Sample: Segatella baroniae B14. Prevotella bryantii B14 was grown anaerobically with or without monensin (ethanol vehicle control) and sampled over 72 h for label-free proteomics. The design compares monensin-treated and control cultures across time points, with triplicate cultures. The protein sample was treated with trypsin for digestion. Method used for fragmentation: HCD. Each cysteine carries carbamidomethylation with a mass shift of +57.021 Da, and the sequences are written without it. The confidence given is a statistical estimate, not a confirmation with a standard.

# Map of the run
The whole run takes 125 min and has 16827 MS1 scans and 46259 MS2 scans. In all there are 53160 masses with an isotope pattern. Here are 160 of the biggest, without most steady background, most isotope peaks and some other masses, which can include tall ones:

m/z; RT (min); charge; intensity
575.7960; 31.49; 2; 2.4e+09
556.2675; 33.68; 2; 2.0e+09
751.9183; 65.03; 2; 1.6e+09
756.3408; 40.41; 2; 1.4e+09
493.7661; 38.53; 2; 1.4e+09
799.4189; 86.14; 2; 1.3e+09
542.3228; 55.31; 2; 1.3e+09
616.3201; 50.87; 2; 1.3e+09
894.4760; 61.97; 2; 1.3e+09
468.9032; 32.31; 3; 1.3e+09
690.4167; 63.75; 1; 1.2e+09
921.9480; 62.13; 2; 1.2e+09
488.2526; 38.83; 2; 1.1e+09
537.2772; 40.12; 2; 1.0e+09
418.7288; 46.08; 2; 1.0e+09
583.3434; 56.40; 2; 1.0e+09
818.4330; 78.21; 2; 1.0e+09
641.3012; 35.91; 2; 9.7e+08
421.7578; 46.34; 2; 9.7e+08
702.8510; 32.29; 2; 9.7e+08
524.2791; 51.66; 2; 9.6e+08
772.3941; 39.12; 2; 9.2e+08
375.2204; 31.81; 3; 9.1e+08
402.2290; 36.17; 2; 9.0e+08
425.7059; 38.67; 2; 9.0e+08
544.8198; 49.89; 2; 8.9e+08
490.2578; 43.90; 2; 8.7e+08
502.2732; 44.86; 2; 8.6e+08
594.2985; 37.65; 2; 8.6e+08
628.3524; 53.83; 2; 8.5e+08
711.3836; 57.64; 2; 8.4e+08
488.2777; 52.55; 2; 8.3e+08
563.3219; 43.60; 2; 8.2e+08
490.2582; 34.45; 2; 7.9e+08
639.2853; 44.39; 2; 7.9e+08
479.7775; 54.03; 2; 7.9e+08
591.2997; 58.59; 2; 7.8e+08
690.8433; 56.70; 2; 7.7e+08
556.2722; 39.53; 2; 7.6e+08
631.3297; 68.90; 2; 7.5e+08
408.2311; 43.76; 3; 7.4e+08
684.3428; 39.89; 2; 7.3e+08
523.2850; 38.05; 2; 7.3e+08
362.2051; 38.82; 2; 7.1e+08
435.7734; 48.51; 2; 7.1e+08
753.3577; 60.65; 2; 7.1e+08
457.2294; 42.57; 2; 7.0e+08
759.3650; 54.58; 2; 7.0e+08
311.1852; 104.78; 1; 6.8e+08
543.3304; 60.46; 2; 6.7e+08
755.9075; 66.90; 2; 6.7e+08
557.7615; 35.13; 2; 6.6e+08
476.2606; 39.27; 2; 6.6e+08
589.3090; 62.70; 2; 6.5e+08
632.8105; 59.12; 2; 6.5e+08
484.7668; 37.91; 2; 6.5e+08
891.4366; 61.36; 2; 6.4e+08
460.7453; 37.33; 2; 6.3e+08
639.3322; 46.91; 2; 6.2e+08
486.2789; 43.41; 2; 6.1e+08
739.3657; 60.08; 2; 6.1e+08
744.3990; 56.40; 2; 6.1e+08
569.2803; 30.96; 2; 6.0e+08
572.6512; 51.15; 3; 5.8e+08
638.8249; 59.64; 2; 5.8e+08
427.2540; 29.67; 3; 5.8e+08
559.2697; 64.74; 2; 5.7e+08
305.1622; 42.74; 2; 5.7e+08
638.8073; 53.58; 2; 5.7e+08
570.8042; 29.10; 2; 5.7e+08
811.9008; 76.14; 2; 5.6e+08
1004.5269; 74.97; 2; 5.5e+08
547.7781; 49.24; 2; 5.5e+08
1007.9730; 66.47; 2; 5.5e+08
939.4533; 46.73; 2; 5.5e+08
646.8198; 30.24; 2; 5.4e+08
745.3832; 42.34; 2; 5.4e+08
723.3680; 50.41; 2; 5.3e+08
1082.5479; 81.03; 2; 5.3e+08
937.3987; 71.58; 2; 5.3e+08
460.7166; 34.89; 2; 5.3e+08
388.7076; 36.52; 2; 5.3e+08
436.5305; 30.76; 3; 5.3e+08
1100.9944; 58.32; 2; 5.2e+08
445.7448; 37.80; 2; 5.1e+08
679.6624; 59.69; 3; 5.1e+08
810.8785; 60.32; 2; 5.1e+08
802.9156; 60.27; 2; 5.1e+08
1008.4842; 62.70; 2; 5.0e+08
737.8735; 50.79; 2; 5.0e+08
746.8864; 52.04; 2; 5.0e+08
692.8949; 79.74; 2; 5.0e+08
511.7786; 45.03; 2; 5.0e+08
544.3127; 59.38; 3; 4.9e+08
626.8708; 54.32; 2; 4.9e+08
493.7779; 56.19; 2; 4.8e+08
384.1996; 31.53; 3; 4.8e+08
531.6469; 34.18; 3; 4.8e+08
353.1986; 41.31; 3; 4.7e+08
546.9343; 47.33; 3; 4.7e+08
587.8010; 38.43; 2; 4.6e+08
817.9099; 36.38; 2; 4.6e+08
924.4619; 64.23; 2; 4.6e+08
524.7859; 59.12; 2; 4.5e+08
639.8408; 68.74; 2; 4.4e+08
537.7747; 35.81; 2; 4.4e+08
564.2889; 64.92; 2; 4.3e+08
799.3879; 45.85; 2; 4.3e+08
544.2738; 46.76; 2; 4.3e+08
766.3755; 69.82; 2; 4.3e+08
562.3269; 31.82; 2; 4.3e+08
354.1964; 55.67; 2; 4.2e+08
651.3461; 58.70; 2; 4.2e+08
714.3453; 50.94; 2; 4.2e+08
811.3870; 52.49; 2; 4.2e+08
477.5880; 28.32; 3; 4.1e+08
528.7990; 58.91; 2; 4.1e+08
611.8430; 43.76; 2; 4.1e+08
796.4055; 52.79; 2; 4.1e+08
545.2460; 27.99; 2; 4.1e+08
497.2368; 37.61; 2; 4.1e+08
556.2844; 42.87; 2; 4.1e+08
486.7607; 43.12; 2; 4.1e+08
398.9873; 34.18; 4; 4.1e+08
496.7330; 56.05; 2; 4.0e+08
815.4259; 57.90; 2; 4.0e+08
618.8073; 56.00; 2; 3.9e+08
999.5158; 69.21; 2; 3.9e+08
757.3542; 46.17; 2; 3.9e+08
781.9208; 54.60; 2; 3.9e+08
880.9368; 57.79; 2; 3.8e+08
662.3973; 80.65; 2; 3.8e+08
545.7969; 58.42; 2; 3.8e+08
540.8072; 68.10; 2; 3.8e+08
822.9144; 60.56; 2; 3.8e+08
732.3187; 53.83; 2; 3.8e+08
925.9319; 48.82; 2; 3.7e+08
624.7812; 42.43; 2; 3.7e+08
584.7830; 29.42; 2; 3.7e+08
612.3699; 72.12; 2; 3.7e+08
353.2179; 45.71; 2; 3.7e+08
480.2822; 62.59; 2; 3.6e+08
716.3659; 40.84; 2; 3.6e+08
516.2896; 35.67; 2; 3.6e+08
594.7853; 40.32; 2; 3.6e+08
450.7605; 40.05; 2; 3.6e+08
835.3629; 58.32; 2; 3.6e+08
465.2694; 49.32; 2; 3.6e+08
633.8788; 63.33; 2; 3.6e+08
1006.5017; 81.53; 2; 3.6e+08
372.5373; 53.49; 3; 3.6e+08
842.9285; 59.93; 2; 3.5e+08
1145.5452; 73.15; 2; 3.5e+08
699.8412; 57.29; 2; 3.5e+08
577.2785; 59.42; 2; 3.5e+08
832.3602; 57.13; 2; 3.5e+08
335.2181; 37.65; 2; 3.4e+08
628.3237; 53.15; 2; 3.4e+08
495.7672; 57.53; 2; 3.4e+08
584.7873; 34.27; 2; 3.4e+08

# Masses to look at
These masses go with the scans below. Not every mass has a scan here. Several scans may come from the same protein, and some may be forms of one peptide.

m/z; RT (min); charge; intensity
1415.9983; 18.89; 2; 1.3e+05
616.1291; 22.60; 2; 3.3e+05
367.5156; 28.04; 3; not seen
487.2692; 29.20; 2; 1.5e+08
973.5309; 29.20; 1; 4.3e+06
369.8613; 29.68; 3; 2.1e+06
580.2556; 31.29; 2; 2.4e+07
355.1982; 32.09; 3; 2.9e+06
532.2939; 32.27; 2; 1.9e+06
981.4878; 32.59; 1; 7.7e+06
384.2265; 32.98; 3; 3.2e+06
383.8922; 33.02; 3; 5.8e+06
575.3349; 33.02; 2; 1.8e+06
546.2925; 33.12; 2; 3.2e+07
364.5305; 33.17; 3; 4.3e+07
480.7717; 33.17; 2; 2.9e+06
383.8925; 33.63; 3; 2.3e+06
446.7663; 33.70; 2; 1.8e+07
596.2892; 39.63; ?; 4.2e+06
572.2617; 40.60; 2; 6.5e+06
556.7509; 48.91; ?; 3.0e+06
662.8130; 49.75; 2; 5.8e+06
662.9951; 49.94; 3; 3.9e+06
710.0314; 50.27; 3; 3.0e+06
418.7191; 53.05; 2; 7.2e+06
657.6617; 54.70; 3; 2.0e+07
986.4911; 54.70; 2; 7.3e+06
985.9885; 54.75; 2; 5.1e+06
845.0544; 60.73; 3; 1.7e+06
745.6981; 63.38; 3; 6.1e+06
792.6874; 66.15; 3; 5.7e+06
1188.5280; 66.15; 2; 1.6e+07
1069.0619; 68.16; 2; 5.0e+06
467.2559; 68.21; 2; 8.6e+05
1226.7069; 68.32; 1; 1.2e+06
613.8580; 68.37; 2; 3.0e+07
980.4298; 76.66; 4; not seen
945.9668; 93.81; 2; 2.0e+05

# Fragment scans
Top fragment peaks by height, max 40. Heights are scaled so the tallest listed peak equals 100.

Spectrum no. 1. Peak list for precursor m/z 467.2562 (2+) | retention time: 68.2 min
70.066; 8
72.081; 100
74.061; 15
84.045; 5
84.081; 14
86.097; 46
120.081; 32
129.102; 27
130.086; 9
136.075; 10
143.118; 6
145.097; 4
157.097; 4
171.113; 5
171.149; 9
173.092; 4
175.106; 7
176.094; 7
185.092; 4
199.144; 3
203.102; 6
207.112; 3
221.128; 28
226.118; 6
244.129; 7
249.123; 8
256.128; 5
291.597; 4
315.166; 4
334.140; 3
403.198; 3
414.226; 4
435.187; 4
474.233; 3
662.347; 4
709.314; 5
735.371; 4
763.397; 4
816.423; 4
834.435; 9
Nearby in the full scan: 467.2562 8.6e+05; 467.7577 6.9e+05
Top candidate: unidentified

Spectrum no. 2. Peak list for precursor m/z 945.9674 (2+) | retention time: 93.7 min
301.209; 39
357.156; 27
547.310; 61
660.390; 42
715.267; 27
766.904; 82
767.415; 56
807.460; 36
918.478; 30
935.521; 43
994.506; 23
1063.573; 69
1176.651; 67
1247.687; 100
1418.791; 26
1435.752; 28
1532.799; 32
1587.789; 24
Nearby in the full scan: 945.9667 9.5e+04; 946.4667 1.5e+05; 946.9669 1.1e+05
Top candidate: EDNPGMALQQFISELAK [0.99]
Protein: indole-3-glycerol-phosphate synthase (trpC, D8DZK8, Segatella baroniae)
Fragment annotation: y5 at 547.310; y6 +I at 660.390; y7 +F at 807.460; y8 +Q at 935.521; y9 +Q at 1063.573; y10 +L at 1176.651; y11 +A at 1247.687; y13 +GM at 1435.752; y14 +P at 1532.799; y14++ at 766.904; b7 at 715.267; y8-NH3 at 918.478; internal-PGMA at 357.156

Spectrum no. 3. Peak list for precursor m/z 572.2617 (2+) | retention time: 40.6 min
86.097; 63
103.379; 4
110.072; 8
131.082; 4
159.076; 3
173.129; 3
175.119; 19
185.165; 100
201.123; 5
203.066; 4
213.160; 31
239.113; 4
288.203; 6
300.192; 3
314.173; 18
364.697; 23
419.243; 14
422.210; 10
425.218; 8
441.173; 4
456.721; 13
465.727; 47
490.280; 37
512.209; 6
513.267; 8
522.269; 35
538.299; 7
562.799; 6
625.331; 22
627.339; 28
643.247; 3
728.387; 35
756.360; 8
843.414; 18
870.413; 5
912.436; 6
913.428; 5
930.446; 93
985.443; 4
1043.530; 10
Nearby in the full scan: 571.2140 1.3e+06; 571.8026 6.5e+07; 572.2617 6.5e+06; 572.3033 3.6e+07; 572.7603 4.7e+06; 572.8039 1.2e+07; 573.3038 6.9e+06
Top candidate: ASDNMSIYSR [0.90]
Protein: DNA-binding protein HU (PBR_1551, D8DTW6, Segatella baroniae)
Fragment annotation: y1 +R at 175.119; y3 +YS at 425.218; y4 +I at 538.299; y5 +S at 625.331; y7 +NM at 870.413; y8 +D at 985.443; b2 +AS at 159.076; a2 at 131.082; L/I immonium at 86.097
Further peaks fit a co-eluting peptide: VLSDTHAMLR [z=2] - b2 at 213.160; y2 at 288.203; b3 at 300.192; y3 at 419.243; y4 at 490.280; y5 at 627.339; y6 at 728.387; y7 at 843.414; y8 at 930.446; y9 at 1043.530

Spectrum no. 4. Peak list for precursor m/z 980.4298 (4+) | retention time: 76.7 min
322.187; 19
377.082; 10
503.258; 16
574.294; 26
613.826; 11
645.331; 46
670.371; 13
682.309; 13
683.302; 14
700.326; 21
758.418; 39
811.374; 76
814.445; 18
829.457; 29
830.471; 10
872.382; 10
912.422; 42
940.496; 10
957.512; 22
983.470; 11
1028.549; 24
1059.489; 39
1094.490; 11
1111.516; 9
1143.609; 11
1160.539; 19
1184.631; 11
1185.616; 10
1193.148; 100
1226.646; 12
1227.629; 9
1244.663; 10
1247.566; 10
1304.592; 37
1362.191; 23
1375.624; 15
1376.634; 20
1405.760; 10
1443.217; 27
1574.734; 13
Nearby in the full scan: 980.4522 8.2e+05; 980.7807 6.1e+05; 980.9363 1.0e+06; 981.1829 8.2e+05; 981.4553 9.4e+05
Top candidate: none found

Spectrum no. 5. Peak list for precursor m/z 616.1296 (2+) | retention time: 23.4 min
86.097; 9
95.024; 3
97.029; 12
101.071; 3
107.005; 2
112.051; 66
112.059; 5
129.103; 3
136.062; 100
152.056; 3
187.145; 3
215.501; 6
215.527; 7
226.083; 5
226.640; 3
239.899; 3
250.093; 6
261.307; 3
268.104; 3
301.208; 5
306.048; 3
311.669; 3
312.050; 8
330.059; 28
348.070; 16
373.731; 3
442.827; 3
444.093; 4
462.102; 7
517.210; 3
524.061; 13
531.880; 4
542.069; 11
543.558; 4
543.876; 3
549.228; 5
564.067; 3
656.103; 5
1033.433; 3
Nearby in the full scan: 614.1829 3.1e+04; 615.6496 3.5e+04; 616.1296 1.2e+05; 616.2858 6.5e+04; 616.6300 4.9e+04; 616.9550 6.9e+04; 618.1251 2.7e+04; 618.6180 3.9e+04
Top candidate: no peptide assigned

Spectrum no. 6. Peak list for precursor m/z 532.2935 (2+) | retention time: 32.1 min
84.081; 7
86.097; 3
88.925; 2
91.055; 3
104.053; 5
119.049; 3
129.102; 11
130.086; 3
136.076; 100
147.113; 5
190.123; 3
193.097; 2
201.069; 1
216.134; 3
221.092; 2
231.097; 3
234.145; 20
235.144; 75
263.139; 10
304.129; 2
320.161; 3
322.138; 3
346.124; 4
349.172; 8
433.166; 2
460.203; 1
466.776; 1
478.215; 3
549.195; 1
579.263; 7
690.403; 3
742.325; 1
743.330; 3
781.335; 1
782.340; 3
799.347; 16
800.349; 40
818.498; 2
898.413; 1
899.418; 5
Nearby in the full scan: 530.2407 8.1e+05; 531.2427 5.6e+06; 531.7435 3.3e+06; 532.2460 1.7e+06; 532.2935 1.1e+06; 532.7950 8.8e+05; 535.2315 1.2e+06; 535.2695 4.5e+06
Top candidate: MNKTELISK [0.90]
Protein: DNA-binding protein HU (PBR_1551, D8DTW6, Segatella baroniae)
Fragment annotation: y1 +K at 147.113; y2 +S at 234.145; y6 at 690.403; y7 +K at 818.498; y8++ +N at 466.776; y1-H2O at 129.102; y1-NH3 at 130.086; y2-H2O at 216.134; K-NH3 immonium at 84.081; L/I immonium at 86.097; M immonium at 104.053
Further peaks fit a co-eluting peptide: YVGYTEDSK [z=2] - b2 at 263.139; b3 at 320.161; y3 at 349.172; y4 at 478.215; y5 at 579.263; y6 at 742.325; y7 at 799.347; y8 at 898.413

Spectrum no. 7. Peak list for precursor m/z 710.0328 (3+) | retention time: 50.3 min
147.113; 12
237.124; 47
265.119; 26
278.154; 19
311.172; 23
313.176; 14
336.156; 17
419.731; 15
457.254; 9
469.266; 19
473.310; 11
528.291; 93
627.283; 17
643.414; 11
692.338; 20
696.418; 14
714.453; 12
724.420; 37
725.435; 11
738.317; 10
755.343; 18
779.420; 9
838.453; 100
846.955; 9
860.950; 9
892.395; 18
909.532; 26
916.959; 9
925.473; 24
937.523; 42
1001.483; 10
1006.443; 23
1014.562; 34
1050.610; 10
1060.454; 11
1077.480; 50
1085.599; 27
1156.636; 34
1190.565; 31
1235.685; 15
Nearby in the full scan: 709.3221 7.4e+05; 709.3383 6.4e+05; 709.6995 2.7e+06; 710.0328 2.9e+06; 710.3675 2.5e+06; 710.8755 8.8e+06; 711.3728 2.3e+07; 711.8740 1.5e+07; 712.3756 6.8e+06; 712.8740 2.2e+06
Top candidate: RNSVAPVNVIANHQGYEMK selected as M+1 [0.99]
Protein: Small heat shock protein (hsp20, D8DUD3, Segatella baroniae)
Fragment annotation: y1 +K at 147.113; y2 +M at 278.154; y5 +GYE at 627.283; y6 +Q at 755.343; y7 +H at 892.395; y8 +N at 1006.443; y9 +A at 1077.480; y10 +I at 1190.565; b4 at 457.254; b5 +A at 528.291; b6++ +P at 313.176; b8 +VN at 838.453; b8++ at 419.731; b9 +V at 937.523; b9++ at 469.266; b10 +I at 1050.610; b12 +AN at 1235.685; b15++ +HQG at 779.420; b16++ +Y at 860.950; b17++ +E at 925.473; y6-NH3 at 738.317; y9-NH3 at 1060.454; b17-NH3++ at 916.959; a9 at 909.532; internal-PVN at 311.172

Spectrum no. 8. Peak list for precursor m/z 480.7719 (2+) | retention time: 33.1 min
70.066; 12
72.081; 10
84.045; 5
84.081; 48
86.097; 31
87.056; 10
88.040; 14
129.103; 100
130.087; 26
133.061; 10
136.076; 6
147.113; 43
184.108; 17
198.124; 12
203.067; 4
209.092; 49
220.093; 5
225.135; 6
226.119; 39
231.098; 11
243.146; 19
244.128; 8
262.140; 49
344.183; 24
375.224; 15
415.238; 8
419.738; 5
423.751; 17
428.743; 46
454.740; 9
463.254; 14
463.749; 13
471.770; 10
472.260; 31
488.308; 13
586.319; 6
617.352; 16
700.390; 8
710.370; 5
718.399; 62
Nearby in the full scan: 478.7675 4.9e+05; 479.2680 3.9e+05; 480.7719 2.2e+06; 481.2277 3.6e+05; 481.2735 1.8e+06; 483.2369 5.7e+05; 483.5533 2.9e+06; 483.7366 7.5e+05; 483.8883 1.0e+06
Top candidate: NKTELIS(fo)K [0.90]
Protein: DNA-binding protein HU (PBR_1551, D8DTW6, Segatella baroniae)
Fragment annotation: y1 +K at 147.113; y2 +S(fo) at 262.140; y3 +I at 375.224; y4 +L at 488.308; y5 +E at 617.352; y6 +T at 718.399; y7++ +K at 423.751; b2 +NK at 243.146; b5 +TEL at 586.319; y1-H2O at 129.103; y1-NH3 at 130.087; y2-H2O at 244.128; y6-H2O at 700.390; y7-NH3++ at 415.238; b2-H2O at 225.135; b2-NH3 at 226.119; a1 at 87.056; parent-H2O++ at 471.770; parent-NH3++ at 472.260; internal-TE at 231.098; internal-TEL at 344.183; E-H2O immonium at 84.045; K-NH3 immonium at 84.081; L/I immonium at 86.097

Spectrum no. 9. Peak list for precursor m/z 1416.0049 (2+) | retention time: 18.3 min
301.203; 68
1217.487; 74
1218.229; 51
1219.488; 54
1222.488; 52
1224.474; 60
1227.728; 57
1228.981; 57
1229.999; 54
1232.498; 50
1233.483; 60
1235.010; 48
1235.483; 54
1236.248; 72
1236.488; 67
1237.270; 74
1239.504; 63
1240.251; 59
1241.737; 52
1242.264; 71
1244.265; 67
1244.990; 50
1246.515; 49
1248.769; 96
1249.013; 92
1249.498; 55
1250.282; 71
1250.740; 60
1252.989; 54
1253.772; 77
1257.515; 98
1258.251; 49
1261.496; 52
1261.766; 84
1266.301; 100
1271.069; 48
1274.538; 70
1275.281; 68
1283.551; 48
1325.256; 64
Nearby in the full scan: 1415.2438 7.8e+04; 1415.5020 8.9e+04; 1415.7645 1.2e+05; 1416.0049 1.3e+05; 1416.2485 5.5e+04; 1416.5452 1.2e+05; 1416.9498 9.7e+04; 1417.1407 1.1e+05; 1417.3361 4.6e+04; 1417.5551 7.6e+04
Top candidate: no confident match

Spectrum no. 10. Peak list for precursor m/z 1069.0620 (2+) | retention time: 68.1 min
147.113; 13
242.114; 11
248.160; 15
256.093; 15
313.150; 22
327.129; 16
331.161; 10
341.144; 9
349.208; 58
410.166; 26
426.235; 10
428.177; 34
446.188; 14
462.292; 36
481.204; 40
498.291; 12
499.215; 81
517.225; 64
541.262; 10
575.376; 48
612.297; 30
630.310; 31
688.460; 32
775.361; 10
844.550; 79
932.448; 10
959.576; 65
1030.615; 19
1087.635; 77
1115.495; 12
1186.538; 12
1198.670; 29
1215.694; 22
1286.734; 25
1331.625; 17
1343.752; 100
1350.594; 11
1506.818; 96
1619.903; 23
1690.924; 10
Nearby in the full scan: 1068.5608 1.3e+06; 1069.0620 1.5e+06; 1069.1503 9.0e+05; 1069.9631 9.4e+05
Top candidate: not identified
Several fragments fit a peptide of similar m/z: DASATAIYGAQGANGVILITTK [z=2] - y1 at 147.113; y2 at 248.160; y3 at 349.208; b5 at 446.188; y4 at 462.292; b6 at 517.225; y5 at 575.376; b7 at 630.310; y6 at 688.460; y8 at 844.550

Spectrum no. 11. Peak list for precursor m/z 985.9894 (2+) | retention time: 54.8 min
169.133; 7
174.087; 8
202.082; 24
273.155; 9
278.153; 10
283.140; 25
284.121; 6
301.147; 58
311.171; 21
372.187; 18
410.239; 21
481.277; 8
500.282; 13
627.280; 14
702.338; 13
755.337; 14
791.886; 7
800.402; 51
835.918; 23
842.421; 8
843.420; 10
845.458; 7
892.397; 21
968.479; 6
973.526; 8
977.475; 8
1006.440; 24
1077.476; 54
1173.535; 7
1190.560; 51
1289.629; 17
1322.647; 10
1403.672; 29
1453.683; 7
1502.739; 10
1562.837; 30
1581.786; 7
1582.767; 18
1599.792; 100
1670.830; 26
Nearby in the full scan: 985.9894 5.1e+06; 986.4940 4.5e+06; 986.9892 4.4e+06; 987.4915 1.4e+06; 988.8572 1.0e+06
Top candidate: NSVAPVNVIANHQGYEMK [0.99]
Protein: Small heat shock protein (hsp20, D8DUD3, Segatella baroniae)
Fragment annotation: y2 +MK at 278.153; y5 +GYE at 627.280; y6 +Q at 755.337; y7 +H at 892.397; y8 +N at 1006.440; y9 +A at 1077.476; y10 +I at 1190.560; y11 +V at 1289.629; y12 +N at 1403.672; y12++ at 702.338; y13 +V at 1502.739; y14 +P at 1599.792; y14++ at 800.402; y15 +A at 1670.830; y15++ at 835.918; b2 +NS at 202.082; b3 +V at 301.147; b4 +A at 372.187; y10-NH3 at 1173.535; y14-H2O at 1581.786; y14-NH3 at 1582.767; y14-NH3++ at 791.886; b3-H2O at 283.140; b3-NH3 at 284.121; a2 at 174.087; a3 at 273.155; parent-NH3++ at 977.475; internal-PVN at 311.171; internal-PVNV at 410.239

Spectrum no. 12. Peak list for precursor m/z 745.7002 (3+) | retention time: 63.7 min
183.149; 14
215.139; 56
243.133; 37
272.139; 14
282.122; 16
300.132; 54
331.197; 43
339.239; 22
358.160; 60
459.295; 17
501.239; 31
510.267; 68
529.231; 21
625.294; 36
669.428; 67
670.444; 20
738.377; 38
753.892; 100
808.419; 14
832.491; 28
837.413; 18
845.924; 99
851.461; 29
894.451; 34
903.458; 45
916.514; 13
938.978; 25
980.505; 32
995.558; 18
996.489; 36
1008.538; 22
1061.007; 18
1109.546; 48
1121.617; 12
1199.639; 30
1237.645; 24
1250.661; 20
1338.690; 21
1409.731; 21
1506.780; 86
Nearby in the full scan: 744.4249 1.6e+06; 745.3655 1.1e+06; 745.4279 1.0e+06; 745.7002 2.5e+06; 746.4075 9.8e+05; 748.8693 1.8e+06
Top candidate: no confident match
Several fragments fit a peptide of similar m/z: IGYDDNGNSVGFYYPIKPSK [z=3] - y3 at 331.197; y4 at 459.295; y6 at 669.428; y7 at 832.491; y8 at 995.558; y10 at 1199.639

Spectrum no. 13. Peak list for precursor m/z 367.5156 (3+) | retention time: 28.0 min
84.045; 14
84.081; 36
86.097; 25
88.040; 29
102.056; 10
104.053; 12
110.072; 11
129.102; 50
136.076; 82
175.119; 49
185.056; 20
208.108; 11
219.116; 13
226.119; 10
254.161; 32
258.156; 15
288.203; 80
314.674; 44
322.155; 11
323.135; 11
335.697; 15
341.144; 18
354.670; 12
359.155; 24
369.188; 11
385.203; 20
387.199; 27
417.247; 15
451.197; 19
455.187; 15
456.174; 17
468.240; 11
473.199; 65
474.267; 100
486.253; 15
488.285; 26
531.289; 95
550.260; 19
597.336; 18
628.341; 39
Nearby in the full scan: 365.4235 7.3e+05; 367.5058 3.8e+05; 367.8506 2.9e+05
Top candidate: DDKNPGGELR [0.98]
Protein: Putative lipoprotein (PBR_2755, D8DZ42, Segatella baroniae)
Fragment annotation: y1 +R at 175.119; y2 +L at 288.203; y3 +E at 417.247; y4 +G at 474.267; y5 +G at 531.289; y6 +P at 628.341; y6++ at 314.674; b3 +DDK at 359.155; b4 +N at 473.199; b3-H2O at 341.144; b4-H2O at 455.187; b4-NH3 at 456.174; a1 at 88.040; E-H2O immonium at 84.045; K-NH3 immonium at 84.081; L/I immonium at 86.097; E immonium at 102.056

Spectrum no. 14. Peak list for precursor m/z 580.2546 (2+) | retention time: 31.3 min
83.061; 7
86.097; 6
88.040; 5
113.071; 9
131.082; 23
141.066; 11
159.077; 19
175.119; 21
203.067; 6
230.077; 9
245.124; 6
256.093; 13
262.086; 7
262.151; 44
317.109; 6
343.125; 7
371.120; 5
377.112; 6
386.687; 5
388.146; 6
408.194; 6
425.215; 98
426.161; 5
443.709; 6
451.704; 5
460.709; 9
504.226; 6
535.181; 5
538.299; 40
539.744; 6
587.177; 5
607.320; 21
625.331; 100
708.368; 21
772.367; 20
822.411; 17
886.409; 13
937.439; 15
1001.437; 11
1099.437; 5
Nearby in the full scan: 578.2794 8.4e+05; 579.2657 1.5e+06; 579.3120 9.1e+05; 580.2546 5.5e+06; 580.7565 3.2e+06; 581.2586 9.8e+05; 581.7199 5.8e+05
Against scan 3, this peptide measures about 15.99 Da heavier. The peaks in common include that scan's b2, y1, y3, y4 and y5. Shifted by that mass: that scan's y7 to 886.409, y8 to 1001.437.
Top candidate: ASDNM(ox)SIYSR [0.99]
Protein: DNA-binding protein HU (PBR_1551, D8DTW6, Segatella baroniae)
Fragment annotation: y1 +R at 175.119; y2 +S at 262.151; y3 +Y at 425.215; y4 +I at 538.299; y5 +S at 625.331; y6 +M(ox) at 772.367; y6++ at 386.687; y7 +N at 886.409; y7++ at 443.709; y8 +D at 1001.437; b2 +AS at 159.077; b4 +DN at 388.146; b5 +M(ox) at 535.181; y2-NH3 at 245.124; y5-H2O at 607.320; y6-CH4SO at 708.368; y7-CH4SO at 822.411; y8-CH4SO at 937.439; b2-H2O at 141.066; b3-H2O at 256.093; b4-NH3 at 371.120; a2 at 131.082; internal-SD at 203.067; internal-DN at 230.077; internal-NM(ox) at 262.086; internal-SDN at 317.109; internal-DNM(ox) at 377.112; L/I immonium at 86.097; D immonium at 88.040

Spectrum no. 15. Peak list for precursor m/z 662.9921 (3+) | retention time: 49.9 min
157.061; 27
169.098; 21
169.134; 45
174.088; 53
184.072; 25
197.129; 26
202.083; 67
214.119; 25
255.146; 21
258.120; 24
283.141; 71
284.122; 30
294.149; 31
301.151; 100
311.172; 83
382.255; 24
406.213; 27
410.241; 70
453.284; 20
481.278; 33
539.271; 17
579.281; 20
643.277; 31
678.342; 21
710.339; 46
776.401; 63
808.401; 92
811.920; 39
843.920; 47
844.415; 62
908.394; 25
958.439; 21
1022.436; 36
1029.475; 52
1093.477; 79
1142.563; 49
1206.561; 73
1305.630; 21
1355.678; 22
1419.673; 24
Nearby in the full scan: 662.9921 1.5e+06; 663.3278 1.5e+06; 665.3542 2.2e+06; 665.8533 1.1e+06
Against scan 11, this peptide measures about 15.99 Da heavier. Shared peaks include scan 11's b2 and b3. Moved by the same mass: that scan's y2 to 294.149, y5 to 643.277, y7 to 908.394, y8 to 1022.436, y9 to 1093.477.
Top candidate: NSVAPVNVIANHQGYEM(ox)K [0.99]
Protein: Small heat shock protein (hsp20, D8DUD3, Segatella baroniae)
Fragment annotation: y2 +M(ox)K at 294.149; y5 +GYE at 643.277; y7 +HQ at 908.394; y8 +N at 1022.436; y9 +A at 1093.477; y10 +I at 1206.561; y11 +V at 1305.630; y12 +N at 1419.673; y12++ at 710.339; y14++ +PV at 808.401; y15++ +A at 843.920; b2 +NS at 202.083; b3 +V at 301.151; y5-CH4SO at 579.281; y8-CH4SO at 958.439; y9-CH4SO at 1029.475; y10-CH4SO at 1142.563; y12-CH4SO at 1355.678; y12-CH4SO++ at 678.342; y14-CH4SO++ at 776.401; y15-CH4SO++ at 811.920; b2-H2O at 184.072; b3-H2O at 283.141; b3-NH3 at 284.122; a2 at 174.088; internal-AP at 169.098; internal-PV-CO at 169.134; internal-PV at 197.129; internal-VN at 214.119; internal-PVN at 311.172; internal-PVNV at 410.241; y15++ isotope at 844.415

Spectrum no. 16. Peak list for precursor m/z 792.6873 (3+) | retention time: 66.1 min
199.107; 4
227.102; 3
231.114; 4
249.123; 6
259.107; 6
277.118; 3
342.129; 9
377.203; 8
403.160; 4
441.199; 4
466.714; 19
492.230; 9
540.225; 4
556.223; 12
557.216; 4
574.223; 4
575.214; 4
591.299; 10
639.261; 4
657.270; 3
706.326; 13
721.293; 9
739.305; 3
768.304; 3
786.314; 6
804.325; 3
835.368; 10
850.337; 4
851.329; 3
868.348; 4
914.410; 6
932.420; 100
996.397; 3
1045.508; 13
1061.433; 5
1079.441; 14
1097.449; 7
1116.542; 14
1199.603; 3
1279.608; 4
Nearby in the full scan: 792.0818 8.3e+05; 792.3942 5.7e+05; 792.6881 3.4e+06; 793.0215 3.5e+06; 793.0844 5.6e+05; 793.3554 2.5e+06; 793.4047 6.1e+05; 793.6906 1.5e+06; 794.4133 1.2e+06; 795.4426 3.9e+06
Top candidate: EFGSGNFEQTYALPEDVDTEK [0.99]
Protein: Small heat shock protein (hsp20, D8DUD3, Segatella baroniae)
Fragment annotation: y3 +TEK at 377.203; y4 +D at 492.230; y5 +V at 591.299; y6 +D at 706.326; y7 +E at 835.368; y8 +P at 932.420; y8++ at 466.714; y9 +L at 1045.508; y10 +A at 1116.542; y11 +Y at 1279.608; b2 +EF at 277.118; b7 at 739.305; b8 +E at 868.348; b9 +Q at 996.397; b10 +T at 1097.449; y8-H2O at 914.410; b2-H2O at 259.107; b4-H2O at 403.160; b6-H2O at 574.223; b6-NH3 at 575.214; b7-H2O at 721.293; b8-H2O at 850.337; b10-H2O at 1079.441; a2 at 249.123; internal-PE-CO at 199.107; internal-PE at 227.102; internal-PED at 342.129; internal-PEDV at 441.199; internal-PEDVD at 556.223; internal-PEDVDT at 657.270

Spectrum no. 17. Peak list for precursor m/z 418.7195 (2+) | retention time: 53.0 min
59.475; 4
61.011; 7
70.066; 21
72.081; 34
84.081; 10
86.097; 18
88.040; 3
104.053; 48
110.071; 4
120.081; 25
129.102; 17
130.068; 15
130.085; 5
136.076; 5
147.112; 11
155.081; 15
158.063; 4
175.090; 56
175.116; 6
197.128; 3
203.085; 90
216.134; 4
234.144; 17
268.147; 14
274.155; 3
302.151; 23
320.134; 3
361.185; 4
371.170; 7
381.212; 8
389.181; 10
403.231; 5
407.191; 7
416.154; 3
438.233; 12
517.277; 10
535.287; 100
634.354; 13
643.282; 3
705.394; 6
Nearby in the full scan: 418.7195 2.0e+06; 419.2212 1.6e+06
Top candidate: MAVPGFSK [0.99]
Protein: Small heat shock protein (hsp20, D8DUD3, Segatella baroniae)
Fragment annotation: y1 +K at 147.112; y2 +S at 234.144; y3 +F at 381.212; y4 +G at 438.233; y5 +P at 535.287; y5++ at 268.147; y6 +V at 634.354; y7 +A at 705.394; b2 +MA at 203.085; b3 +V at 302.151; y1-H2O at 129.102; y1-NH3 at 130.085; y2-H2O at 216.134; y5-H2O at 517.277; a2 at 175.090; a3 at 274.155; internal-PG at 155.081; internal-VP at 197.128; internal-PGFS at 389.181; P immonium at 70.066; V immonium at 72.081; K-NH3 immonium at 84.081; M immonium at 104.053; F immonium at 120.081

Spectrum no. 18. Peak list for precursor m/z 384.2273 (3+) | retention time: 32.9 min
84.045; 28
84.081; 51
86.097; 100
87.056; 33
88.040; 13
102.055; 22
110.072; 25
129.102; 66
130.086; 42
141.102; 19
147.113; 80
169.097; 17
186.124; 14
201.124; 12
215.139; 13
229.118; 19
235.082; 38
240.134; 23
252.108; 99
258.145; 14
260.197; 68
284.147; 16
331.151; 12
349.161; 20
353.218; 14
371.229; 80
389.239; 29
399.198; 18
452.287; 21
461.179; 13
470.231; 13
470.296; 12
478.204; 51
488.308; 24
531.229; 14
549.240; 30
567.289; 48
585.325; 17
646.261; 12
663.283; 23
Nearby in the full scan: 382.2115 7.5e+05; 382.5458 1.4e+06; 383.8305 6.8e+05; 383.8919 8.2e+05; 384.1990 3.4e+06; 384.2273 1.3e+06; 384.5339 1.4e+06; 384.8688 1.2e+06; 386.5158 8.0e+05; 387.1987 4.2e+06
Top candidate: EKIVIPAHDK selected as M+1 [0.99]
Protein: DNA-binding protein HU (PBR_1551, D8DTW6, Segatella baroniae)
Fragment annotation: y1 +K at 147.113; y3 +HD at 399.198; y4 +A at 470.231; y5 +P at 567.289; y5++ at 284.147; b2 +EK at 258.145; b3 +I at 371.229; b4 +V at 470.296; y1-H2O at 129.102; y1-NH3 at 130.086; b2-H2O at 240.134; b3-H2O at 353.218; b4-H2O at 452.287; a1 at 102.055; internal-PA-CO at 141.102; internal-PA at 169.097; E-H2O immonium at 84.045; K-NH3 immonium at 84.081; L/I immonium at 86.097; D immonium at 88.040; H immonium at 110.072

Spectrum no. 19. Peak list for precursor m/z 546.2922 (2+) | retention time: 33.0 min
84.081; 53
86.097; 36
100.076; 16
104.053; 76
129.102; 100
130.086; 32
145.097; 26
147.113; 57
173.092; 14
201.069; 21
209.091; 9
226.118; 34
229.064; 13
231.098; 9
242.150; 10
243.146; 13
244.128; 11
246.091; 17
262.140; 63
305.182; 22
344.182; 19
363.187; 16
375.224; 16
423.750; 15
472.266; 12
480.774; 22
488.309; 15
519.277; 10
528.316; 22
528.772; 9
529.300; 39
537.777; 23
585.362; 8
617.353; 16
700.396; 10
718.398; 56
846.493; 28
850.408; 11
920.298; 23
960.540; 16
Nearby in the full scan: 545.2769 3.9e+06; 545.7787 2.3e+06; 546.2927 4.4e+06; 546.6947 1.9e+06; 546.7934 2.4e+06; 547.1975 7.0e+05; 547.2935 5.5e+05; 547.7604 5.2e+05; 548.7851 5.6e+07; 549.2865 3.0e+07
Compared with scan 6, the neutral mass is about 28.00 Da heavier. The peaks in common include that scan's y1. Moved by the same mass, divided by the ion's charge: that scan's y2 to 262.140, y6 to 718.398, y7 to 846.493, y8++ to 480.774.
Top candidate: MNKTELIS(fo)K [0.90]
Protein: DNA-binding protein HU (PBR_1551, D8DTW6, Segatella baroniae)
Fragment annotation: y1 +K at 147.113; y2 +S(fo) at 262.140; y3 +I at 375.224; y4 +L at 488.309; y5 +E at 617.353; y6 +T at 718.398; y7 +K at 846.493; y7++ at 423.750; y8 +N at 960.540; y8++ at 480.774; b2 +MN at 246.091; y1-H2O at 129.102; y1-NH3 at 130.086; y2-H2O at 244.128; b2-NH3 at 229.064; parent-NH3++ at 537.777; internal-TE at 231.098; internal-NK at 243.146; internal-TEL at 344.182; K-NH3 immonium at 84.081; L/I immonium at 86.097; M immonium at 104.053

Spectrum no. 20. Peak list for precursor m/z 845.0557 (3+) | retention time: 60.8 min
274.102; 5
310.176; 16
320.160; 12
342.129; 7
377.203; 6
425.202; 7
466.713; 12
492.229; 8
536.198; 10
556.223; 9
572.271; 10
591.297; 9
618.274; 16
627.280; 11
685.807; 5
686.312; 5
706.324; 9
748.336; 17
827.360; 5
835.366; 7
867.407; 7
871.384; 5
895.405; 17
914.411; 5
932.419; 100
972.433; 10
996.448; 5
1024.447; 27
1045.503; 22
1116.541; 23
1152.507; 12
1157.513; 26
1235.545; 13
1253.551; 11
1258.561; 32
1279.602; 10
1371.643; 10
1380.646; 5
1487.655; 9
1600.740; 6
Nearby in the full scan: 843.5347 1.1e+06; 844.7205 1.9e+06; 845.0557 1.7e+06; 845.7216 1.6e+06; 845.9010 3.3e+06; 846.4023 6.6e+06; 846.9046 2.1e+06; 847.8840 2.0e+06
Top candidate: REFGSGNFEQTYALPEDVDTEK selected as M+1 [0.99]
Protein: Small heat shock protein (hsp20, D8DUD3, Segatella baroniae)
Fragment annotation: y3 +TEK at 377.203; y4 +D at 492.229; y5 +V at 591.297; y6 +D at 706.324; y7 +E at 835.366; y8 +P at 932.419; y8++ at 466.713; y9 +L at 1045.503; y10 +A at 1116.541; y11 +Y at 1279.602; y12 +T at 1380.646; b7 at 748.336; b8 +F at 895.405; b9 +E at 1024.447; b10 +Q at 1152.507; b11 +T at 1253.551; b11++ at 627.280; b13 +YA at 1487.655; b14 +L at 1600.740; y8-H2O at 914.411; b11-H2O at 1235.545; b11-H2O++ at 618.274; a8 at 867.407; a9 at 996.448; internal-PED at 342.129; internal-PEDVD at 556.223

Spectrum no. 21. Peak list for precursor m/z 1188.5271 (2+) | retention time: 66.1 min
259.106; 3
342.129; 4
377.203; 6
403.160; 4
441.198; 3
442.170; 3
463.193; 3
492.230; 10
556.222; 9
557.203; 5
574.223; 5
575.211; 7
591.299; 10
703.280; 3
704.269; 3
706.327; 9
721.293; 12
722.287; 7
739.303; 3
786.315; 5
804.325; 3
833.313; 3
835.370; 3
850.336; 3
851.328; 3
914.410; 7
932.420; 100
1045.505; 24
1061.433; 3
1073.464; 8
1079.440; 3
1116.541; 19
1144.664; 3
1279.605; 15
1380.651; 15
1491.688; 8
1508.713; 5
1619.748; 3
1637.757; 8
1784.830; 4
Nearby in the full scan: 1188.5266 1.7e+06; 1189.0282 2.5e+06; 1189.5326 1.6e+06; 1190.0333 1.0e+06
Same neutral mass as scan 16, at another charge and at about the same time. The peaks in common include that scan's y4, y5, y6, y7, y8, y9, y10 and y11.
Top candidate: EFGSGNFEQTYALPEDVDTEK [0.99]
Protein: Small heat shock protein (hsp20, D8DUD3, Segatella baroniae)
Fragment annotation: y3 +TEK at 377.203; y4 +D at 492.230; y5 +V at 591.299; y6 +D at 706.327; y7 +E at 835.370; y8 +P at 932.420; y9 +L at 1045.505; y10 +A at 1116.541; y11 +Y at 1279.605; y12 +T at 1380.651; y13 +Q at 1508.713; y14 +E at 1637.757; y15 +F at 1784.830; b7 at 739.303; y8-H2O at 914.410; y13-NH3 at 1491.688; y14-H2O at 1619.748; b2-H2O at 259.106; b4-H2O at 403.160; b6-H2O at 574.223; b6-NH3 at 575.211; b7-H2O at 721.293; b8-H2O at 850.336; b8-NH3 at 851.328; b10-H2O at 1079.440; internal-PED at 342.129; internal-PEDV at 441.198; internal-PEDVD at 556.222

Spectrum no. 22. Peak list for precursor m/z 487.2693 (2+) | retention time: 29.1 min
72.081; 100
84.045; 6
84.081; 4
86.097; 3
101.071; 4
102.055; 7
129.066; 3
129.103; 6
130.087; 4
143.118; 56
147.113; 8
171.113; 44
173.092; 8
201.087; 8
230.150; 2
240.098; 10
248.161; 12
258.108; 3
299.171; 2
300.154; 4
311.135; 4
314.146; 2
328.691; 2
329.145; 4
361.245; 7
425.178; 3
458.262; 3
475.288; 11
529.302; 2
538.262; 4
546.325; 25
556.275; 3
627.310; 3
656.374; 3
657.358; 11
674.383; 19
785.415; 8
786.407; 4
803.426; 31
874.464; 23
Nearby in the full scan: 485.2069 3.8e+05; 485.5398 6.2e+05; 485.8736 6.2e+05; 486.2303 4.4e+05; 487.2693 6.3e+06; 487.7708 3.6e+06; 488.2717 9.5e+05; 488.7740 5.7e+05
Top candidate: VAEQANLTK [0.99]
Protein: DNA-binding protein HU (PBR_1551, D8DTW6, Segatella baroniae)
Fragment annotation: y1 +K at 147.113; y2 +T at 248.161; y3 +L at 361.245; y4 +N at 475.288; y5 +A at 546.325; y6 +Q at 674.383; y7 +E at 803.426; y8 +A at 874.464; b2 +VA at 171.113; b3 +E at 300.154; y1-H2O at 129.103; y1-NH3 at 130.087; y2-H2O at 230.150; y4-NH3 at 458.262; y5-NH3 at 529.302; y6-H2O at 656.374; y6-NH3 at 657.358; y6-H2O++ at 328.691; y7-H2O at 785.415; y7-NH3 at 786.407; a2 at 143.118; internal-AE-CO at 173.092; internal-AE at 201.087; internal-EQ-H2O at 240.098; internal-EQ at 258.108; internal-ANL at 299.171; internal-AEQ-H2O at 311.135; internal-QAN at 314.146; internal-AEQ at 329.145; V immonium at 72.081; E-H2O immonium at 84.045; K-NH3 immonium at 84.081; L/I immonium at 86.097; Q immonium at 101.071; E immonium at 102.055

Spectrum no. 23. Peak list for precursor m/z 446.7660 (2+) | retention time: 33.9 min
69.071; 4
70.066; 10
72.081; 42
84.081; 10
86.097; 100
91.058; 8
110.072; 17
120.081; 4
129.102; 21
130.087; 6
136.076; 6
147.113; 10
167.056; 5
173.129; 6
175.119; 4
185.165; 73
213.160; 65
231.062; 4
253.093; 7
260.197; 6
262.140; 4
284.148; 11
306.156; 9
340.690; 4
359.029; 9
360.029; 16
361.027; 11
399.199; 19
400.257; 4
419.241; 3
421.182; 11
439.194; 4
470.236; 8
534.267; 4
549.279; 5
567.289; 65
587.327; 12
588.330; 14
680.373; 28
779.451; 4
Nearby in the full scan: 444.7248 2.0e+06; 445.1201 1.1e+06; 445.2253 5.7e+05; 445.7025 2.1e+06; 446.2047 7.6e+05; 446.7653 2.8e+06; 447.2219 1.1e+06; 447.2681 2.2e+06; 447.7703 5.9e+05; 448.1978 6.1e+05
Top candidate: IVIPAHDK [0.99]
Protein: DNA-binding protein HU (PBR_1551, D8DTW6, Segatella baroniae)
Fragment annotation: y1 +K at 147.113; y2 +D at 262.140; y3 +H at 399.199; y4 +A at 470.236; y5 +P at 567.289; y5++ at 284.148; y6 +I at 680.373; y6++ at 340.690; b2 +IV at 213.160; y1-H2O at 129.102; y1-NH3 at 130.087; y5-H2O at 549.279; a2 at 185.165; internal-HD at 253.093; internal-PAH at 306.156; internal-IPAH at 419.241; internal-PAHD at 421.182; P immonium at 70.066; V immonium at 72.081; K-NH3 immonium at 84.081; L/I immonium at 86.097; H immonium at 110.072

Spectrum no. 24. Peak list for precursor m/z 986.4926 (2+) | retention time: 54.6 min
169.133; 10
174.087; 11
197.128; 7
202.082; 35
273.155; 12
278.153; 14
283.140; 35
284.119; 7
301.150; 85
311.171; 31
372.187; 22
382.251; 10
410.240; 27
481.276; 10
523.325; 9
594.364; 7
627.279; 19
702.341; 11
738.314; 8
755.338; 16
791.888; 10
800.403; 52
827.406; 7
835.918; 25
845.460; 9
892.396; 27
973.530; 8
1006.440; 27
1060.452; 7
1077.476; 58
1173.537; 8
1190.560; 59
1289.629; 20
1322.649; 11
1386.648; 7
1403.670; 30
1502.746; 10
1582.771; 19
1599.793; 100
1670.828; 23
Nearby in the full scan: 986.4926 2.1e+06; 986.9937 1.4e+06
Top candidate: NSVAPVNVIANHQGYEMK selected as M+1 [0.99]
Protein: Small heat shock protein (hsp20, D8DUD3, Segatella baroniae)
Fragment annotation: y2 +MK at 278.153; y5 +GYE at 627.279; y6 +Q at 755.338; y7 +H at 892.396; y8 +N at 1006.440; y9 +A at 1077.476; y10 +I at 1190.560; y11 +V at 1289.629; y12 +N at 1403.670; y12++ at 702.341; y13 +V at 1502.746; y14 +P at 1599.793; y14++ at 800.403; y15 +A at 1670.828; y15++ at 835.918; b2 +NS at 202.082; b3 +V at 301.150; b4 +A at 372.187; y6-NH3 at 738.314; y9-NH3 at 1060.452; y10-NH3 at 1173.537; y12-NH3 at 1386.648; y14-NH3 at 1582.771; y14-NH3++ at 791.888; y15-NH3++ at 827.406; b3-H2O at 283.140; a2 at 174.087; a3 at 273.155; internal-PV-CO at 169.133; internal-PV at 197.128; internal-PVN at 311.171; internal-PVNV at 410.240; internal-PVNVI at 523.325; internal-PVNVIA at 594.364

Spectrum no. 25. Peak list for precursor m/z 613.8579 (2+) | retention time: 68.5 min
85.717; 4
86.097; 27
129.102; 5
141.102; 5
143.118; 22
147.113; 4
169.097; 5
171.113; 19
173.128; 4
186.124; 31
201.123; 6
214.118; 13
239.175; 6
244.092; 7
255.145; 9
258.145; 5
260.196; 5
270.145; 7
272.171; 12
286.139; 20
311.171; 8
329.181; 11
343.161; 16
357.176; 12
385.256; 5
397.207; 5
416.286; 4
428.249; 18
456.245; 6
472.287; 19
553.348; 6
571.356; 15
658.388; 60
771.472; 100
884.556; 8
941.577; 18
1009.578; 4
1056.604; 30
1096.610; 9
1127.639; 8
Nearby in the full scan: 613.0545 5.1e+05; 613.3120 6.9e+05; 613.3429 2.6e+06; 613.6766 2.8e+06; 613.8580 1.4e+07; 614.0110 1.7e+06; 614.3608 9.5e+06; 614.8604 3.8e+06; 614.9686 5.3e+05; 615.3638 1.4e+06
Top candidate: VADGILSVSLPR [0.99]
Protein: Small heat shock protein (hsp20, D8DUD3, Segatella baroniae)
Fragment annotation: y2 +PR at 272.171; y3 +L at 385.256; y4 +S at 472.287; y5 +V at 571.356; y6 +S at 658.388; y7 +L at 771.472; y8 +I at 884.556; y9 +G at 941.577; y10 +D at 1056.604; y11 +A at 1127.639; b2 +VA at 171.113; b3 +D at 286.139; b4 +G at 343.161; b5 +I at 456.245; y2-NH3 at 255.145; y5-H2O at 553.348; a2 at 143.118; a3 at 258.145; a5 at 428.249; internal-LS-CO at 173.128; internal-LS at 201.123; internal-ADG at 244.092; internal-ADGI at 357.176; L/I immonium at 86.097

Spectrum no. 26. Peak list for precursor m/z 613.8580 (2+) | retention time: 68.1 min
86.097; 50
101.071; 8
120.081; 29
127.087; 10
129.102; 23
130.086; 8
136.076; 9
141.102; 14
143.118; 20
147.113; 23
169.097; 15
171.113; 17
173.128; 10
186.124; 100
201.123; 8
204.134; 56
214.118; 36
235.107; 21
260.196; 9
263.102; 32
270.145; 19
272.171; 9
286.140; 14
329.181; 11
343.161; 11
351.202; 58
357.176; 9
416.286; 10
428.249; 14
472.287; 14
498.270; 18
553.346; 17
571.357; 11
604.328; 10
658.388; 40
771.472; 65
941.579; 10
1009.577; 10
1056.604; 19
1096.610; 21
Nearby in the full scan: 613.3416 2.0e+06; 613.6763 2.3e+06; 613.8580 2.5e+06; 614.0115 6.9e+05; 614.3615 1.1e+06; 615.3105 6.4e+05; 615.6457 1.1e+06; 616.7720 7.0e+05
The same precursor as scan 25 and at about the same time. Recurring here: scan 25's b4, y2, y4, y5, y6, y7, y9 and y10.
Top candidate: VADGILSVSLPR [0.99]
Protein: Small heat shock protein (hsp20, D8DUD3, Segatella baroniae)
Fragment annotation: y2 +PR at 272.171; y4 +SL at 472.287; y5 +V at 571.357; y6 +S at 658.388; y7 +L at 771.472; y9 +GI at 941.579; y10 +D at 1056.604; b2 +VA at 171.113; b3 +D at 286.140; b4 +G at 343.161; y5-H2O at 553.346; a2 at 143.118; internal-ADGI at 357.176; L/I immonium at 86.097

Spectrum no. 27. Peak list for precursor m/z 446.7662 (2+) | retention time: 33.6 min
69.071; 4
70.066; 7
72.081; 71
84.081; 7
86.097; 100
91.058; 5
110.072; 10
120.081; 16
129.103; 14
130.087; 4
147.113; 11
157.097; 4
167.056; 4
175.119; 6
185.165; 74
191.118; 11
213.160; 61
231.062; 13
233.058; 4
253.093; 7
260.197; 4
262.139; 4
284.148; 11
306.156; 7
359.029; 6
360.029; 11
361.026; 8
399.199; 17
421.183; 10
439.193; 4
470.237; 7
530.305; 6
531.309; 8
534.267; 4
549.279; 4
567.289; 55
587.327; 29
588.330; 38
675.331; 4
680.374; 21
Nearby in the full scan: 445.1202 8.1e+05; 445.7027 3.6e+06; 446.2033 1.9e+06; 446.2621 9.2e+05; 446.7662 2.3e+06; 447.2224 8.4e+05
Same precursor as scan 23 and at about the same time. The peaks in common include that scan's b2, y1, y2, y3, y4, y5, y5++ and y6.
Top candidate: IVIPAHDK [0.99]
Protein: DNA-binding protein HU (PBR_1551, D8DTW6, Segatella baroniae)
Fragment annotation: y1 +K at 147.113; y2 +D at 262.139; y3 +H at 399.199; y4 +A at 470.237; y5 +P at 567.289; y5++ at 284.148; y6 +I at 680.374; b2 +IV at 213.160; y1-H2O at 129.103; y1-NH3 at 130.087; y5-H2O at 549.279; a2 at 185.165; internal-HD at 253.093; internal-PAH at 306.156; internal-PAHD at 421.183; P immonium at 70.066; V immonium at 72.081; K-NH3 immonium at 84.081; L/I immonium at 86.097; H immonium at 110.072

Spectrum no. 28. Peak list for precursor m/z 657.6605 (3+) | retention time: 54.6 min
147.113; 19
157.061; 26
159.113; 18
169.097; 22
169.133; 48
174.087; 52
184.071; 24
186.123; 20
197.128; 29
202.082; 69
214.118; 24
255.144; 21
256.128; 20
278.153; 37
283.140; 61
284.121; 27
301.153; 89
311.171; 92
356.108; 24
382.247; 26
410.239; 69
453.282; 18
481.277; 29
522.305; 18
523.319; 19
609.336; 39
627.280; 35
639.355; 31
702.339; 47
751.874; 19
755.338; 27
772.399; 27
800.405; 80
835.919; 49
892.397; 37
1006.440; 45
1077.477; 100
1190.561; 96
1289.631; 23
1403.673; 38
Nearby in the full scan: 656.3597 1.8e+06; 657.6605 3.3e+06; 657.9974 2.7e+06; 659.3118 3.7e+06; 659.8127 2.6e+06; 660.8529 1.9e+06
The same neutral mass as scan 11, at another charge and at about the same time. The peaks in common include that scan's y8, y9, y10, y11, y12, y12++, y14++ and y15++.
Top candidate: NSVAPVNVIANHQGYEMK [0.99]
Protein: Small heat shock protein (hsp20, D8DUD3, Segatella baroniae)
Fragment annotation: y1 +K at 147.113; y2 +M at 278.153; y5 +GYE at 627.280; y6 +Q at 755.338; y7 +H at 892.397; y8 +N at 1006.440; y9 +A at 1077.477; y10 +I at 1190.561; y11 +V at 1289.631; y12 +N at 1403.673; y12++ at 702.339; y13++ +V at 751.874; y14++ +P at 800.405; y15++ +A at 835.919; b2 +NS at 202.082; b3 +V at 301.153; b2-H2O at 184.071; b3-H2O at 283.140; b3-NH3 at 284.121; a2 at 174.087; internal-AP at 169.097; internal-PV-CO at 169.133; internal-VN-CO at 186.123; internal-PV at 197.128; internal-VN at 214.118; internal-PVN at 311.171; internal-PVNV at 410.239; internal-PVNVI at 523.319

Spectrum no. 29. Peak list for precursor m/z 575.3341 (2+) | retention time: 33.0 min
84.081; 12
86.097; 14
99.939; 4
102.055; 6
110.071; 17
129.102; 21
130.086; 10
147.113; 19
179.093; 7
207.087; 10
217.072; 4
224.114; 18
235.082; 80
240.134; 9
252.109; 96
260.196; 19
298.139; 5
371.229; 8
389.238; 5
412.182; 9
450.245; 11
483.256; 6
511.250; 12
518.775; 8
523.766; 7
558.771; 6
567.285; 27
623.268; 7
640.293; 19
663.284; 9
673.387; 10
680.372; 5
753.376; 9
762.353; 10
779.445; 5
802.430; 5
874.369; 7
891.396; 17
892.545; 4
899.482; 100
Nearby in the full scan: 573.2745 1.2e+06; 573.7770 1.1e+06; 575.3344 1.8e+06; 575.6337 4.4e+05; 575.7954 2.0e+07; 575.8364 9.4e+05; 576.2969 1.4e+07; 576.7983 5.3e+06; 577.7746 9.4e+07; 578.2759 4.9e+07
Compared with scan 27, the neutral mass is about 257.14 Da heavier. Shared peaks include that scan's y1, y5 and y6.
Top candidate: EKIVIPAHDK [0.90]
Protein: DNA-binding protein HU (PBR_1551, D8DTW6, Segatella baroniae)
Fragment annotation: y1 +K at 147.113; y5 at 567.285; y6 +I at 680.372; y7 +V at 779.445; b3 +EKI at 371.229; y1-H2O at 129.102; y1-NH3 at 130.086; b2-H2O at 240.134; a1 at 102.055; K-NH3 immonium at 84.081; L/I immonium at 86.097; H immonium at 110.071
Further peaks fit a co-eluting peptide: NHPEANVEIK [z=2] - b2 at 252.109; y2 at 260.196; y3 at 389.238; b6 at 663.284; y6 at 673.387; b7 at 762.353; y7 at 802.430; b8 at 891.396; y8 at 899.482

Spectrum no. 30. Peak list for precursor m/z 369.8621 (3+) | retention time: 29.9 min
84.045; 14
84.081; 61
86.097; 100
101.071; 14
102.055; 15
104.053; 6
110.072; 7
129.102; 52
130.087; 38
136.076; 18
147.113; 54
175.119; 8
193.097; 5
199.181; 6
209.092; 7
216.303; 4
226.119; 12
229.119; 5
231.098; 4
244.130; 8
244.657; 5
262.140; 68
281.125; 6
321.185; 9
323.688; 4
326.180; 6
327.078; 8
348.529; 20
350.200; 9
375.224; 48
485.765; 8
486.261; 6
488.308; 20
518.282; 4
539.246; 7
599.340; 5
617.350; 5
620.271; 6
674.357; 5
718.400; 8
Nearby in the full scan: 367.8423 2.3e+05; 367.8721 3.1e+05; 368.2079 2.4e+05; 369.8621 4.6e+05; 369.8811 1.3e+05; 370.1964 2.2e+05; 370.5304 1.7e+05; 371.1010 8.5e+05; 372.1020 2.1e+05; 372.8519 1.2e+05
Against scan 19, the neutral mass is about 15.99 Da heavier. The peaks in common include that scan's y1, y2, y3, y4, y5 and y6.
Top candidate: M(ox)NKTELIS(fo)K [0.90]
Protein: DNA-binding protein HU (PBR_1551, D8DTW6, Segatella baroniae)
Fragment annotation: y1 +K at 147.113; y2 +S(fo) at 262.140; y3 +I at 375.224; y4 +L at 488.308; y4++ at 244.657; y5 +E at 617.350; y6 +T at 718.400; b5 at 620.271; y1-H2O at 129.102; y1-NH3 at 130.087; y2-H2O at 244.130; y5-H2O at 599.340; b3-CH4SO at 326.180; parent-CH4SO+++ at 348.529; internal-IS(fo) at 229.119; internal-TE at 231.098; E-H2O immonium at 84.045; K-NH3 immonium at 84.081; L/I immonium at 86.097; E immonium at 102.055; M immonium at 104.053

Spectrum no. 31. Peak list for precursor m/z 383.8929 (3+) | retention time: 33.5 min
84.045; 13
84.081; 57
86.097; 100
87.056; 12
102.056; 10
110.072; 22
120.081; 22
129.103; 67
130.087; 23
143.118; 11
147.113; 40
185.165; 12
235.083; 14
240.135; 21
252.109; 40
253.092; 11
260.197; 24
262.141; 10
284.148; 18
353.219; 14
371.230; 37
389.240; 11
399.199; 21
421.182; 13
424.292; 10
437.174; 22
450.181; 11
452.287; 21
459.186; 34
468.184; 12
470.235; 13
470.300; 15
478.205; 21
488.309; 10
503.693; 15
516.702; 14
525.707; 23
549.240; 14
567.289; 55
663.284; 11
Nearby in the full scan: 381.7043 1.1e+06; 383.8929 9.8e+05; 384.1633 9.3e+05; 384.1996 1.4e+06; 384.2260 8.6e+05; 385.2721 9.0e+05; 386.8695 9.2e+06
Same neutral mass as scan 29, at another charge and at about the same time. Recurring here: that scan's b3, y1 and y5.
Top candidate: EKIVIPAHDK [0.99]
Protein: DNA-binding protein HU (PBR_1551, D8DTW6, Segatella baroniae)
Fragment annotation: y1 +K at 147.113; y2 +D at 262.141; y3 +H at 399.199; y4 +A at 470.235; y5 +P at 567.289; y5++ at 284.148; b3 +EKI at 371.230; b4 +V at 470.300; y1-H2O at 129.103; y1-NH3 at 130.087; b2-H2O at 240.135; b3-H2O at 353.219; b4-H2O at 452.287; a1 at 102.056; internal-HD at 253.092; internal-PAHD at 421.182; E-H2O immonium at 84.045; K-NH3 immonium at 84.081; L/I immonium at 86.097; H immonium at 110.072
Further peaks fit a co-eluting peptide: NHPEANVEIK [z=3] - b2 at 252.109; y2 at 260.197; y3 at 389.240; b4 at 478.205; y4 at 488.309; b5 at 549.240; b6 at 663.284

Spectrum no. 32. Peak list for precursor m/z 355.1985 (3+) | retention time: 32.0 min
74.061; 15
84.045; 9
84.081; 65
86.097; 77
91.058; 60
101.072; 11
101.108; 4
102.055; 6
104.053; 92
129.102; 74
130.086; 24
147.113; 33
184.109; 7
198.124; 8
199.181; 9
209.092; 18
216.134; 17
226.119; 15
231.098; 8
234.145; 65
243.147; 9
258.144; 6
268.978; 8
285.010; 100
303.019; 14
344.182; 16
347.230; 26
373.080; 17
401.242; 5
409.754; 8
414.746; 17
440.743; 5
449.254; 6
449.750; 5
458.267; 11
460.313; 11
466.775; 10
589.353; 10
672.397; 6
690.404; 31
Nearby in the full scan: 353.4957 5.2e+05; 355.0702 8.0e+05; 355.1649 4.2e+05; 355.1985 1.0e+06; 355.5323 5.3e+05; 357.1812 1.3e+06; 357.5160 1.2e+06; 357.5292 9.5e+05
Same neutral mass as scan 6, in a different charge state and at about the same time. The peaks in common include that scan's y1, y2, y6 and y8++.
Top candidate: MNKTELISK [0.99]
Protein: DNA-binding protein HU (PBR_1551, D8DTW6, Segatella baroniae)
Fragment annotation: y1 +K at 147.113; y1++ at 74.061; y2 +S at 234.145; y3 +I at 347.230; y4 +L at 460.313; y5 +E at 589.353; y6 +T at 690.404; y7++ +K at 409.754; y8++ +N at 466.775; y1-H2O at 129.102; y1-NH3 at 130.086; y2-H2O at 216.134; y6-H2O at 672.397; y7-NH3++ at 401.242; internal-TE at 231.098; internal-NK at 243.147; internal-TEL at 344.182; E-H2O immonium at 84.045; K-NH3 immonium at 84.081; L/I immonium at 86.097; K immonium at 101.108; E immonium at 102.055; M immonium at 104.053

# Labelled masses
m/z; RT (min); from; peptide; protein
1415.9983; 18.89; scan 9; unknown; -
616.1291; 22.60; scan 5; unknown; -
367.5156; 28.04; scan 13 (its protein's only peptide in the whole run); DDKNPGGELR; Putative lipoprotein (D8DZ42) (rests on one peptide)
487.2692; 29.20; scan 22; VAEQANLTK; DNA-binding protein HU (D8DTW6)
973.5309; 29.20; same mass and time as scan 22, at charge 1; VAEQANLTK; DNA-binding protein HU (D8DTW6)
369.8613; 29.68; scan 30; M(ox)NKTELIS(fo)K; DNA-binding protein HU (D8DTW6)
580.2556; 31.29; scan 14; ASDNM(ox)SIYSR; DNA-binding protein HU (D8DTW6)
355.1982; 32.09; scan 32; MNKTELISK; DNA-binding protein HU (D8DTW6)
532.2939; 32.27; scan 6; MNKTELISK; DNA-binding protein HU (D8DTW6)
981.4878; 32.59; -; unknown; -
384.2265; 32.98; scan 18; EKIVIPAHDK selected as M+1; DNA-binding protein HU (D8DTW6)
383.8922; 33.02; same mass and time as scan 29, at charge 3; EKIVIPAHDK; DNA-binding protein HU (D8DTW6)
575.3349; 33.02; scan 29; EKIVIPAHDK; DNA-binding protein HU (D8DTW6)
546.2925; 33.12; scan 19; MNKTELIS(fo)K; DNA-binding protein HU (D8DTW6)
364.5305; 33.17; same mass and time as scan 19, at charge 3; MNKTELIS(fo)K; DNA-binding protein HU (D8DTW6)
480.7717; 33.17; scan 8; NKTELIS(fo)K; DNA-binding protein HU (D8DTW6)
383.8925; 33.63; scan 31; EKIVIPAHDK; DNA-binding protein HU (D8DTW6)
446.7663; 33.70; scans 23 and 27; IVIPAHDK; DNA-binding protein HU (D8DTW6)
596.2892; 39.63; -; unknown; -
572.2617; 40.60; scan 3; ASDNMSIYSR; DNA-binding protein HU (D8DTW6)
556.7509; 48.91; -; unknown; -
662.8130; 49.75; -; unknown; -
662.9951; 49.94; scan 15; NSVAPVNVIANHQGYEM(ox)K; hsp20
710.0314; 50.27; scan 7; RNSVAPVNVIANHQGYEMK selected as M+1; hsp20
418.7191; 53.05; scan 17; MAVPGFSK; hsp20
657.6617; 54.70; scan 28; NSVAPVNVIANHQGYEMK; hsp20
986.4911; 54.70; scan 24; NSVAPVNVIANHQGYEMK selected as M+1; hsp20
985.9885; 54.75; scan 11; NSVAPVNVIANHQGYEMK; hsp20
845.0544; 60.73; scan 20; REFGSGNFEQTYALPEDVDTEK selected as M+1; hsp20
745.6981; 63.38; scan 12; unknown; -
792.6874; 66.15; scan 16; EFGSGNFEQTYALPEDVDTEK; hsp20
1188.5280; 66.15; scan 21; EFGSGNFEQTYALPEDVDTEK; hsp20
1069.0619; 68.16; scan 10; unknown; -
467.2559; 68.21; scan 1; unknown; -
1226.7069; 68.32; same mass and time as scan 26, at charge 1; VADGILSVSLPR; hsp20
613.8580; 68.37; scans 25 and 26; VADGILSVSLPR; hsp20
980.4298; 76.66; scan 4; unknown; -
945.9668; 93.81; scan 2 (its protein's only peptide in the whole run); EDNPGMALQQFISELAK; trpC (rests on one peptide)

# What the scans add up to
- Scans 3, 6, 8, 14, 18, 19, 22, 23, 27, 29, 30, 31 and 32: 6 peptides of DNA-binding protein HU (PBR_1551, D8DTW6, Segatella baroniae). These scans cover residues 1-18, 68-77 and 82-91 of its 94 residues.
- Scans 7, 11, 15, 16, 17, 20, 21, 24, 25, 26 and 28: 6 peptides of Small heat shock protein (hsp20, D8DUD3, Segatella baroniae). These scans cover residues 32-58, 90-111 and 116-127 of its 140 residues.